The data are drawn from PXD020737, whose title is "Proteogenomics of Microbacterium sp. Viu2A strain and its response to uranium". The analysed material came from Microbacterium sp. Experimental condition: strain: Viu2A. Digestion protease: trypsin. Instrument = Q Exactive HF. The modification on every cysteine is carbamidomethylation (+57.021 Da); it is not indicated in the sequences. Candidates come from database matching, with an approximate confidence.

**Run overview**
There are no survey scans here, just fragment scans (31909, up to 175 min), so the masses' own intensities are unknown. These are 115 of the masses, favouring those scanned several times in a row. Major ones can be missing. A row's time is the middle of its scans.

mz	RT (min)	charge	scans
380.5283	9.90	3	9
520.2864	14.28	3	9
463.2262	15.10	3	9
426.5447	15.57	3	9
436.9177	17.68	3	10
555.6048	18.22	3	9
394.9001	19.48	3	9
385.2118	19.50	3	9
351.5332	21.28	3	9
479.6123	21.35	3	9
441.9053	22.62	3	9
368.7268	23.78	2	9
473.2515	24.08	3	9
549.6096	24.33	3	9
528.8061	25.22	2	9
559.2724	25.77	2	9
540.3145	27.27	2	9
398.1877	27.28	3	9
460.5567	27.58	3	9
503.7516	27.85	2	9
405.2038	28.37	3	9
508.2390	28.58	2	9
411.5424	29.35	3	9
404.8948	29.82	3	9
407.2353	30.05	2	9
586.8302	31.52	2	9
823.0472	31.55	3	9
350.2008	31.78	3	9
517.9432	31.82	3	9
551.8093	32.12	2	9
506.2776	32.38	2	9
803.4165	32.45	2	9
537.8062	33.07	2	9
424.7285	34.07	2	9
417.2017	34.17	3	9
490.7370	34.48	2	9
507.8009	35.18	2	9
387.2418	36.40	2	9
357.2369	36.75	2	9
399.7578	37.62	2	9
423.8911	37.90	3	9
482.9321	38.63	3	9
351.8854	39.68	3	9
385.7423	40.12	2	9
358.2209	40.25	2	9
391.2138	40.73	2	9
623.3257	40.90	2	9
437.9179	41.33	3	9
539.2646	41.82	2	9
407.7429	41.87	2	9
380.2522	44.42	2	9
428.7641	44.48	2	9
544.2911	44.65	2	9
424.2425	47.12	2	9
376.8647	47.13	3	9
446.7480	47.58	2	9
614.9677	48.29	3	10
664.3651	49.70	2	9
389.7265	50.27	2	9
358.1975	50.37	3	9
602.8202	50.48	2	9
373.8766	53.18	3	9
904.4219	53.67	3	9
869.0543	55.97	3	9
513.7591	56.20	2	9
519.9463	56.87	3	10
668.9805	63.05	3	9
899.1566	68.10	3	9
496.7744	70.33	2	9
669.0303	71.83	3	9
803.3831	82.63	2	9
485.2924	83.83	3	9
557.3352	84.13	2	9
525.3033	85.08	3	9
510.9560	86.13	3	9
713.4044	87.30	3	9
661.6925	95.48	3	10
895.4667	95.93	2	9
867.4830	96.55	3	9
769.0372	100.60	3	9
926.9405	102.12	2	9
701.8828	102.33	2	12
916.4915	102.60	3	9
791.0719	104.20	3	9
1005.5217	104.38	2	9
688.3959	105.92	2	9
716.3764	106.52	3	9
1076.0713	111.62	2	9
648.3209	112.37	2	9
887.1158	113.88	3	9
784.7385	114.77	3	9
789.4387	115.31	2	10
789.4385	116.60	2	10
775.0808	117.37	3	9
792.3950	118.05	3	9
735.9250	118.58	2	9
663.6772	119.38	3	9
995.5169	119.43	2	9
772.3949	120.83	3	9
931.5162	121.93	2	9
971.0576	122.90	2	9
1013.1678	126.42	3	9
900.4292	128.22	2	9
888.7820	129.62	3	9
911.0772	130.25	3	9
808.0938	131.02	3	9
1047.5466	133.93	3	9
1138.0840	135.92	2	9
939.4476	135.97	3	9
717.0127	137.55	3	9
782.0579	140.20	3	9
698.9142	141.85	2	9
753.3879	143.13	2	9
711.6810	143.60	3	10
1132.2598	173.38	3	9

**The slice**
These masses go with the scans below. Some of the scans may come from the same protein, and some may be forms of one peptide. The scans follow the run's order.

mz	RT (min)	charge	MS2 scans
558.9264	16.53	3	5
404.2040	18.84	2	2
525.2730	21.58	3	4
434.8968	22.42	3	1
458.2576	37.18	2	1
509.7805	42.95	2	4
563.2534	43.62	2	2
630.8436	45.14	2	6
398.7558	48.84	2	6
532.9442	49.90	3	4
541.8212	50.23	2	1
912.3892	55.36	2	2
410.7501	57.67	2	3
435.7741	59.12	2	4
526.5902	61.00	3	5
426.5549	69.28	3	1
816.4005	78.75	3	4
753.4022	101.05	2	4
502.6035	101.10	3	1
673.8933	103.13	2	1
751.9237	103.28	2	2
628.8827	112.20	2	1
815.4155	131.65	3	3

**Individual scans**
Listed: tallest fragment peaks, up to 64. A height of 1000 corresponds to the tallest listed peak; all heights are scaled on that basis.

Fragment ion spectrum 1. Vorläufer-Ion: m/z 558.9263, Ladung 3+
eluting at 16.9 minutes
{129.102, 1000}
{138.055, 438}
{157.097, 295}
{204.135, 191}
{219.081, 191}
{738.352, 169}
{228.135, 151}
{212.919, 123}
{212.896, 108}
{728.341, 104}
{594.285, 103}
Candidates:
1. GVAM(ox)NPVDHPHGGGEGK, 90%
Protein: 50S ribosomal protein L2 (rplB, A0ACD4B3S3, Microbacterium maritypicum)
Fragment annotation: a2 at 129.102; b2 at 157.097; y2 at 204.135; AM(ox) internal at 219.081; b3 at 228.135; y8 at 738.352

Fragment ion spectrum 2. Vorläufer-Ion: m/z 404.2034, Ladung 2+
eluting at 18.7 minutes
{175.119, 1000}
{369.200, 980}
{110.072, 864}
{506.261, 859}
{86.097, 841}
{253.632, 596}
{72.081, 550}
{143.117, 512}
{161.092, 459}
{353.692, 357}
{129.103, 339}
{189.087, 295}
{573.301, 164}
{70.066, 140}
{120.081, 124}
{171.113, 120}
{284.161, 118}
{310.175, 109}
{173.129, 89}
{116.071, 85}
Candidates: no confident match

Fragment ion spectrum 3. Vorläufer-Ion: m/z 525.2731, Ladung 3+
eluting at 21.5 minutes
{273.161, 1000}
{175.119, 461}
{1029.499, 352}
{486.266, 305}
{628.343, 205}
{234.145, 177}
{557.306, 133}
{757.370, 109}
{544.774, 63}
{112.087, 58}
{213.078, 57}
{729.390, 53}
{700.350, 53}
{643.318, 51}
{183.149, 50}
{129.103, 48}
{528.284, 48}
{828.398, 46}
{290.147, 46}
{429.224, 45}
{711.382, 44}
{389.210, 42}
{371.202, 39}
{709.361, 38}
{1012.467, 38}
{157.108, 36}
Candidates:
1. RITDAATANDVRDR, 99%
Protein: Glucose-6-phosphate dehydrogenase assembly protein OpcA (NMQ05_08020, A0ACD4BA87, Microbacterium maritypicum)
Fragment annotation: immonium R-17 at 112.087; y1-18 at 157.108; y1 at 175.119; y4^2 at 273.161; y2 at 290.147; DVR internal at 371.202; y3-17 at 429.224; b4 at 486.266; y4-17 at 528.284; y10^2 at 544.774; b5 at 557.306; b6 at 628.343; y5-17 at 643.318; b13^2 at 700.350; y13^2 at 709.361; b7-18 at 711.382; b7 at 729.390; y7-17 at 828.398; b10-17 at 1012.467; b10 at 1029.499

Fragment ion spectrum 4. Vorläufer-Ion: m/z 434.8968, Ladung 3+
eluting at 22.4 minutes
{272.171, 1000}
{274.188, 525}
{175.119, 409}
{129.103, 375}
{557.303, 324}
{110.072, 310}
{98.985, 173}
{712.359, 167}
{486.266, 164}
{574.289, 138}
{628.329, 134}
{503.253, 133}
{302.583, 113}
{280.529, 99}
Relative to scan 3, this peptide measures about 271.13 Da lighter. Recurring here: that scan's b4, b5, b6 and y1.
Candidates:
1. RITDAATANDVR, 99%
Protein: Glucose-6-phosphate dehydrogenase assembly protein OpcA (NMQ05_08020, A0ACD4BA87, Microbacterium maritypicum)
Fragment annotation: y1 at 175.119; y2 at 274.188; b4 at 486.266; y4 at 503.253; b5 at 557.303; y5 at 574.289; b6 at 628.329; b7-17 at 712.359

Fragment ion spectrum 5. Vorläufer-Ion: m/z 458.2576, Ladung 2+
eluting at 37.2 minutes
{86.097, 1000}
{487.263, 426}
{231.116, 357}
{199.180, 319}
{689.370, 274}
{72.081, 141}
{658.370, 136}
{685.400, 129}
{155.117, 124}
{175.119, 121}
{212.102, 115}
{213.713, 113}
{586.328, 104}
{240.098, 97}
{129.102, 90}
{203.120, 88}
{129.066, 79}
Candidates:
1. VMVVPGSAR, 99%
Protein: 3-isopropylmalate dehydratase large subunit (leuC, A0ACD4B1P6, Microbacterium maritypicum)
Fragment annotation: immonium V at 72.081; y1 at 175.119; a2 at 203.120; b2 at 231.116; y5 at 487.263; y6 at 586.328; y7 at 685.400

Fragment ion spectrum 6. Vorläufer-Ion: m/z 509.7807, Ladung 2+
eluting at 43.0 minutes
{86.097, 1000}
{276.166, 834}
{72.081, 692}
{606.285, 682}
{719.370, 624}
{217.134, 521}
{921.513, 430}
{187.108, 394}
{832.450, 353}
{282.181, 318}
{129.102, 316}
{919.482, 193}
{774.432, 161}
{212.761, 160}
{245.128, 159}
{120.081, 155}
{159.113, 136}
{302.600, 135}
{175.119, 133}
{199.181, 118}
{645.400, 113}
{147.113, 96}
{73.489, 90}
Candidates:
1. VSLINTDTR, 99%
Protein: dUTP diphosphatase (dut, A0ACD4BAU4, Microbacterium maritypicum)
Fragment annotation: immonium V at 72.081; immonium L/I at 86.097; a2 at 159.113; y1 at 175.119; b2 at 187.108; y2 at 276.166; b3-18 at 282.181; y5 at 606.285; y6 at 719.370; y7 at 832.450; y8 at 919.482

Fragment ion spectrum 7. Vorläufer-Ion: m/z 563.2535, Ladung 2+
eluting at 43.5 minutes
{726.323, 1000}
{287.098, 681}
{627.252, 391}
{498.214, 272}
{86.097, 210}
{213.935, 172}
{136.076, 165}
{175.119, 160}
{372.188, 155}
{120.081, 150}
Candidates:
1. DGGGIVEYCR, 70%
2. DGGGLVEYCR, 30%
Protein: Aldo/keto reductase (MLI01_06410, A0A4Y4B2A8, Microbacterium maritypicum)
Fragment annotation (top candidate): immonium L/I at 86.097; immonium Y at 136.076; y1 at 175.119; b4 at 287.098; y3 at 498.214; y4 at 627.252; y5 at 726.323

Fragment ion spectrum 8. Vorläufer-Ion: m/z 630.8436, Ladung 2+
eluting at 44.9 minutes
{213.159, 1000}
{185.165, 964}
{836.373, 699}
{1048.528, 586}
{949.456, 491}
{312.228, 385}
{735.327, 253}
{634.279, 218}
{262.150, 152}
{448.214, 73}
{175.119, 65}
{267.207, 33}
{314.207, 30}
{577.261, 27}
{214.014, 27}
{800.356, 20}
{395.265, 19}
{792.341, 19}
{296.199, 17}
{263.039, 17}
Candidates:
1. VIVITTGEGESR, 99%
Protein: Glucose-6-phosphate dehydrogenase assembly protein OpcA (NMQ05_08020, A0ACD4BA87, Microbacterium maritypicum)
Fragment annotation: y1 at 175.119; a2 at 185.165; b2 at 213.159; y2 at 262.150; VIT-18 internal at 296.199; b3 at 312.228; VIT internal at 314.207; y4 at 448.214; y5 at 577.261; y6 at 634.279; y7 at 735.327; y8 at 836.373; y9 at 949.456; y10 at 1048.528

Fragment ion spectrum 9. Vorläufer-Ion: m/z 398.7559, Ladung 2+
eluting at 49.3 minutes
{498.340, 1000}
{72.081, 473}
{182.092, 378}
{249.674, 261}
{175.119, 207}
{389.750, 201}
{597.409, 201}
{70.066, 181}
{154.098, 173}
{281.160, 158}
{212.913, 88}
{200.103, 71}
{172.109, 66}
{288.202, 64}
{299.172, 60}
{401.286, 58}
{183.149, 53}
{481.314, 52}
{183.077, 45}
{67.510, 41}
Candidates:
1. QAVPLLR, 99%
Protein: DNA-directed RNA polymerase subunit beta (rpoB, A0AAD3X169, Microbacterium maritypicum)
Fragment annotation: immonium P at 70.066; immonium V at 72.081; a2 at 172.109; y1 at 175.119; b2-18 at 182.092; b2-17 at 183.077; b2 at 200.103; y4^2 at 249.674; b3-18 at 281.160; y2 at 288.202; b3 at 299.172; precursor-18^2 at 389.750; y3 at 401.286; y4-17 at 481.314; y4 at 498.340; y5 at 597.409

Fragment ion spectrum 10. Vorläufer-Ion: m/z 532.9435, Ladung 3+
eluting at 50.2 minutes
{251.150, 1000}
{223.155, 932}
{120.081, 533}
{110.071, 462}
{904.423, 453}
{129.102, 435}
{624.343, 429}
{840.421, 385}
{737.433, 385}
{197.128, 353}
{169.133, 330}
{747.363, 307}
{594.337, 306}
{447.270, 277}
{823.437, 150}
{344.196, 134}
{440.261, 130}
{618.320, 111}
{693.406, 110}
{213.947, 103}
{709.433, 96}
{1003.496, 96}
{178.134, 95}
Candidates:
1. HIPVFVSETM(ox)VGHK, 90%
Protein: 30S ribosomal protein S19 (rpsS, A0ACD4B4A0, Microbacterium maritypicum)
Fragment annotation: immonium H at 110.071; immonium F at 120.081; y1-18 at 129.102; PV-28 internal at 169.133; PV internal at 197.128; a2 at 223.155; b2 at 251.150; PVF internal at 344.196; y4 at 440.261; b4 at 447.270; b5 at 594.337; b6 at 693.406; y8-64 at 840.421; y8 at 904.423
Likely also present: LRPEQLIEAEDRK, 3+, precursor 532.96. Ions: y5 at 618.320; b5 at 624.343; b6 at 737.433; y6 at 747.363

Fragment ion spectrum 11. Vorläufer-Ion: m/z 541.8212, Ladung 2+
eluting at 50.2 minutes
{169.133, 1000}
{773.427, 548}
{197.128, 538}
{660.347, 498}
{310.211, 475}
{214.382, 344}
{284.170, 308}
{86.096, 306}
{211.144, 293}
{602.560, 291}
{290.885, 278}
Candidates:
1. LPVIAAYAHK, 90%
Protein: Citrate synthase (gltA, A0A4Y4BAI9, Microbacterium maritypicum)
Fragment annotation: immonium L/I at 86.096; PV-28 internal at 169.133; PV internal at 197.128; b2 at 211.144; y2 at 284.170; b3 at 310.211; y6 at 660.347; y7 at 773.427

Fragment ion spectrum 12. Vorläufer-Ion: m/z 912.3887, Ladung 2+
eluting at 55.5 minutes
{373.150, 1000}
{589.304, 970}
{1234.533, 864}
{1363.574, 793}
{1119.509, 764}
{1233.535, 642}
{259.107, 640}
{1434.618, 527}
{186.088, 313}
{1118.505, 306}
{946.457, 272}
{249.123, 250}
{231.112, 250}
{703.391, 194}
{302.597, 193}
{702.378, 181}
Candidates:
1. EFNAEDGDDELGSGVNR, 90%
Protein: DNA-directed RNA polymerase subunit beta (rpoB, A0AAD3X169, Microbacterium maritypicum)
Fragment annotation: NA internal at 186.088; a2 at 249.123; b2-18 at 259.107; b3-18 at 373.150; y6 at 589.304; y9 at 946.457; y11 at 1118.505; y12 at 1233.535; y12 isotope at 1234.533

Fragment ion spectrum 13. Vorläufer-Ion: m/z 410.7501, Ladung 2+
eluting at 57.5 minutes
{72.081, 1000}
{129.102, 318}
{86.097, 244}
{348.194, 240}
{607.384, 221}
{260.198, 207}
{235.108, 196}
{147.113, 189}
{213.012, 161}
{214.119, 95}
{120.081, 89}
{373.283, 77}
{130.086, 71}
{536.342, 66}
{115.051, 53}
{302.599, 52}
Candidates:
1. GGVAYLLK, 99%
Protein: 2-isopropylmalate synthase (leuA, A0AAJ5VDW3, Microbacterium maritypicum)
Fragment annotation: immonium V at 72.081; immonium L/I at 86.097; b2 at 115.051; y1-18 at 129.102; y1-17 at 130.086; y1 at 147.113; b3 at 214.119; AY internal at 235.108; y2 at 260.198; AYL internal at 348.194; y3 at 373.283; y4 at 536.342; y5 at 607.384

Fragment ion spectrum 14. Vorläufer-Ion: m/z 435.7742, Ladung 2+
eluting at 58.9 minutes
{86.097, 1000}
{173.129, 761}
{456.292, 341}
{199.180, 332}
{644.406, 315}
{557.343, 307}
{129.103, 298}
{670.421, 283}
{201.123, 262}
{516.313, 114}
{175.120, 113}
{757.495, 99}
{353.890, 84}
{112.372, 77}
Candidates:
1. SLITPLAR, 99%
Protein: 1-acyl-sn-glycerol-3-phosphate acyltransferase (NMQ05_10675, A0ACD4B290, Microbacterium maritypicum)
Fragment annotation: immonium L/I at 86.097; a2 at 173.129; y1 at 175.120; b2 at 201.123; y4 at 456.292; y5 at 557.343; y6 at 670.421

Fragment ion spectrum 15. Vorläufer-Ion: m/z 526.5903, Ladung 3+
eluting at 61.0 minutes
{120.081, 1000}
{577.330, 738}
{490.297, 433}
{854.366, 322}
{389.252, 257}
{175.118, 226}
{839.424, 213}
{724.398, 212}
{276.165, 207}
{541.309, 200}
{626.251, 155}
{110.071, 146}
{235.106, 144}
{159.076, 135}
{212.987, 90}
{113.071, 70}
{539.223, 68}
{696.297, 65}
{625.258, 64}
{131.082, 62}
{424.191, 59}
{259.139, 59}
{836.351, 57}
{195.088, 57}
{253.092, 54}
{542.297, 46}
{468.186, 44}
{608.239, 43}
Candidates:
1. GTAGHDSIDFSTLTR, 99%
Protein: Citrate synthase (gltA, A0A4Y4BAI9, Microbacterium maritypicum)
Fragment annotation: immonium H at 110.071; immonium F at 120.081; a2 at 131.082; b2 at 159.076; y1 at 175.118; GH internal at 195.088; FS internal at 235.106; HD internal at 253.092; y2-17 at 259.139; y2 at 276.165; y3 at 389.252; b5 at 424.191; y4 at 490.297; b6 at 539.223; y5 at 577.330; b7-18 at 608.239; b7 at 626.251; y6 at 724.398; b9-18 at 836.351; y7 at 839.424; b9 at 854.366

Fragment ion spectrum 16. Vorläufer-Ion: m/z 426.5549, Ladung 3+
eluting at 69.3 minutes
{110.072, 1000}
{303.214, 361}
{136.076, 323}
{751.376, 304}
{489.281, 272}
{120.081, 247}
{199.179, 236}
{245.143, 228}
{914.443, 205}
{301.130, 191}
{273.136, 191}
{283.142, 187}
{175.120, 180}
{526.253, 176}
Candidates:
1. LLHYFDGEKR, 90%
Protein: 50S ribosomal protein L2 (rplB, A0ACD4B3S3, Microbacterium maritypicum)
Fragment annotation: immonium H at 110.072; immonium F at 120.081; immonium Y at 136.076; y1 at 175.120; a2 at 199.179; y4^2 at 245.143; HY-28 internal at 273.136; HY internal at 301.130; y2 at 303.214; y4 at 489.281; y8^2 at 526.253; y6 at 751.376; y7 at 914.443

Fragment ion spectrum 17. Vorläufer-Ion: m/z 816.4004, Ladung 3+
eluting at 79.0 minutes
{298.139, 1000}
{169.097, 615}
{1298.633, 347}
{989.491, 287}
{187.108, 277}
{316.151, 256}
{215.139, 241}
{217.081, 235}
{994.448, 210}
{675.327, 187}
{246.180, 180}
Candidates:
1. VSEITYGNWVTHASQVGDDAAVK, 90%
Protein: Aldo/keto reductase family protein (NMQ05_16150, A0ACD4B5G6, Microbacterium maritypicum)
Fragment annotation: b2-18 at 169.097; b2 at 187.108; IT internal at 215.139; SE internal at 217.081; y2 at 246.180; b3-18 at 298.139; b3 at 316.151; y7 at 675.327; y10 at 989.491; y13 at 1298.633

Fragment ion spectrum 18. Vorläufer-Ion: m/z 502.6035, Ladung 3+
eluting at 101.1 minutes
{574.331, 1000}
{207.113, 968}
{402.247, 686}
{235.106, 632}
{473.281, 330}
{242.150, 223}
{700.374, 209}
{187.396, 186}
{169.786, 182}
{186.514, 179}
Candidates:
1. SFLQDDILTAVQR, 90%
Protein: Aldo/keto reductase family protein (NMQ05_16150, A0ACD4B5G6, Microbacterium maritypicum)
Fragment annotation: a2 at 207.113; b2 at 235.106; LQ internal at 242.150; y3 at 402.247; y4 at 473.281; y5 at 574.331

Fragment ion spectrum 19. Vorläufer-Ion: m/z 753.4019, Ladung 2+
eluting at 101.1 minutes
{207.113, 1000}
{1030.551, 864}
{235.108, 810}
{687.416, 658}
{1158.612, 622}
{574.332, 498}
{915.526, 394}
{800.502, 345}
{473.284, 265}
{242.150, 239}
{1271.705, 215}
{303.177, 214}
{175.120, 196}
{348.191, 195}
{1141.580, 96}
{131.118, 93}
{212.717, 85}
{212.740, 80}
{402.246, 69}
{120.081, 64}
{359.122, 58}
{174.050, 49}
Same neutral mass as scan 18, at another charge and at about the same time. Recurring here: scan 18's b2, y3, y4 and y5.
Candidates:
1. SFLQDDILTAVQR, 99%
Protein: Aldo/keto reductase family protein (NMQ05_16150, A0ACD4B5G6, Microbacterium maritypicum)
Fragment annotation: immonium F at 120.081; y1 at 175.120; a2 at 207.113; b2 at 235.108; LQ internal at 242.150; y2 at 303.177; b3 at 348.191; QDD internal at 359.122; y3 at 402.246; y4 at 473.284; y5 at 574.332; y6 at 687.416; y7 at 800.502; y8 at 915.526; y9 at 1030.551; y10-17 at 1141.580; y10 at 1158.612; y11 at 1271.705

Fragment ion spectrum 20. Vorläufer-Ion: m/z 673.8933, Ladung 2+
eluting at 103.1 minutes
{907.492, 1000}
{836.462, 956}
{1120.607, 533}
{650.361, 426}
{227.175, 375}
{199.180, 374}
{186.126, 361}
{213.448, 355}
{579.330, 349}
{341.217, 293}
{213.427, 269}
Candidates:
1. IINVASVAGFISR, 99%
Protein: SDR family oxidoreductase (F6W70_07000, A0AAD3X6B4, Microbacterium maritypicum)
Fragment annotation: a2 at 199.180; b2 at 227.175; b3 at 341.217; y5 at 579.330; y6 at 650.361; y8 at 836.462; y9 at 907.492; y11 at 1120.607

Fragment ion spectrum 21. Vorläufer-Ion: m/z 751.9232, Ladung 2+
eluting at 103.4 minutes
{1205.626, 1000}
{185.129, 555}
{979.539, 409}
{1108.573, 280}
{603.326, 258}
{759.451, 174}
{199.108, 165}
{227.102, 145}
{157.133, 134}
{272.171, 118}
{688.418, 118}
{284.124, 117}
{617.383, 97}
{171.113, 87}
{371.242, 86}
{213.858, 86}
Candidates:
1. IALPEGYAAFVVPR, 99%
Protein: dUTP diphosphatase (dut, A0ACD4BAU4, Microbacterium maritypicum)
Fragment annotation: a2 at 157.133; b2 at 185.129; PE-28 internal at 199.108; PE internal at 227.102; y2 at 272.171; PEG internal at 284.124; y3 at 371.242; y11^2 at 603.326; y5 at 617.383; y6 at 688.418; y7 at 759.451; y9 at 979.539; y10 at 1108.573; y11 at 1205.626

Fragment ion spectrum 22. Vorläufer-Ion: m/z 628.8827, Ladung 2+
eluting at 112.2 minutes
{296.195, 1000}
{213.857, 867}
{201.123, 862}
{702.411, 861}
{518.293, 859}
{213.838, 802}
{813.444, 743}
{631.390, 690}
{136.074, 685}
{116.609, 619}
Candidates:
1. LSLLQAIAQATK, 90%
Protein: Helix-turn-helix domain-containing protein (NMQ05_12465, A0ACD4B2Q4, Microbacterium maritypicum)
Fragment annotation: b2 at 201.123; b3-18 at 296.195; y5 at 518.293; y7 at 702.411; y8-17 at 813.444

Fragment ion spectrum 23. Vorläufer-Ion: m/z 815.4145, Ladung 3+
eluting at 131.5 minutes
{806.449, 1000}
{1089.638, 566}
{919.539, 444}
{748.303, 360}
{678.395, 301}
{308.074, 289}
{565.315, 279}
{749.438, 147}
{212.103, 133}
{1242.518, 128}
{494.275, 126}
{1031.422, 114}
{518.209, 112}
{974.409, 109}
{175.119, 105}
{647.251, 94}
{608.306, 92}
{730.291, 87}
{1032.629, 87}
Candidates:
1. M(ox)CPIETPEGPNIGLIGALATFAR, 99%
Protein: DNA-directed RNA polymerase subunit beta (rpoB, A0AAD3X169, Microbacterium maritypicum)
Fragment annotation: y1 at 175.119; PN internal at 212.103; b2 at 308.074; y4 at 494.275; b4 at 518.209; y5 at 565.315; PEGPNI internal at 608.306; b5 at 647.251; y6 at 678.395; b6-18 at 730.291; b6 at 748.303; y7 at 749.438; y8 at 806.449; y9 at 919.539; b8 at 974.409; b9 at 1031.422; y10 at 1032.629; y11 at 1089.638; b11 at 1242.518

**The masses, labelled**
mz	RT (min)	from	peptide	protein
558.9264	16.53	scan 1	GVAM(ox)NPVDHPHGGGEGK	rplB
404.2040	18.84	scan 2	not assigned	-
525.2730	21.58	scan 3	RITDAATANDVRDR	Glucose-6-phosphate dehydrogenase assembly protein OpcA (A0ACD4BA87)
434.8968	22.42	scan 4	RITDAATANDVR	Glucose-6-phosphate dehydrogenase assembly protein OpcA (A0ACD4BA87)
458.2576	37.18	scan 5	VMVVPGSAR	leuC
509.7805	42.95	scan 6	VSLINTDTR	dut
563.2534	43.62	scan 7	DGGGIVEYCR (I or L uncertain)	Aldo/keto reductase (A0A4Y4B2A8)
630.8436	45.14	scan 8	VIVITTGEGESR	Glucose-6-phosphate dehydrogenase assembly protein OpcA (A0ACD4BA87)
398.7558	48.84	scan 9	QAVPLLR	rpoB
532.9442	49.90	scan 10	HIPVFVSETM(ox)VGHK	rpsS
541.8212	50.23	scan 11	LPVIAAYAHK	gltA
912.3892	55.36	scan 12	EFNAEDGDDELGSGVNR	rpoB
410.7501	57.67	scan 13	GGVAYLLK	leuA
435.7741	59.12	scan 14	SLITPLAR	1-acyl-sn-glycerol-3-phosphate acyltransferase (A0ACD4B290)
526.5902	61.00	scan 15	GTAGHDSIDFSTLTR	gltA
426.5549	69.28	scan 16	LLHYFDGEKR	rplB
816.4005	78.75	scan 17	VSEITYGNWVTHASQVGDDAAVK	Aldo/keto reductase family protein (A0ACD4B5G6)
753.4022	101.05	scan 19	SFLQDDILTAVQR	Aldo/keto reductase family protein (A0ACD4B5G6)
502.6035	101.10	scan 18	SFLQDDILTAVQR	Aldo/keto reductase family protein (A0ACD4B5G6)
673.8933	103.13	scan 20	IINVASVAGFISR	SDR family oxidoreductase (A0AAD3X6B4)
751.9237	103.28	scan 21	IALPEGYAAFVVPR	dut
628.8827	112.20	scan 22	LSLLQAIAQATK	Helix-turn-helix domain-containing protein (A0ACD4B2Q4)
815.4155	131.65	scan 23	M(ox)CPIETPEGPNIGLIGALATFAR	rpoB

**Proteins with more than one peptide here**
- Scans 1 and 16: 2 peptides of 50S ribosomal protein L2 (rplB, A0ACD4B3S3, Microbacterium maritypicum). These scans cover residues 94-103 and 223-239 of its 279 residues.
- Scans 3, 4 and 8: 3 peptides of Glucose-6-phosphate dehydrogenase assembly protein OpcA (NMQ05_08020, A0ACD4BA87, Microbacterium maritypicum). These scans cover residues 62-73 and 140-153 of its 311 residues.
- Scans 6 and 21: 2 peptides of dUTP diphosphatase (dut, A0ACD4BAU4, Microbacterium maritypicum). These scans cover residues 49-62 and 90-98 of its 157 residues.
- Scans 9, 12 and 23: 3 peptides of DNA-directed RNA polymerase subunit beta (rpoB, A0AAD3X169, Microbacterium maritypicum). These scans cover residues 473-495, 606-612 and 844-860 of its 1167 residues.
- Scans 11 and 15: 2 peptides of Citrate synthase (gltA, A0A4Y4BAI9, Microbacterium maritypicum). These scans cover residues 46-60 and 193-202 of its 450 residues.
- Scans 17, 18 and 19: 2 peptides of Aldo/keto reductase family protein (NMQ05_16150, A0ACD4B5G6, Microbacterium maritypicum). These scans cover residues 14-36 and 242-254 of its 337 residues.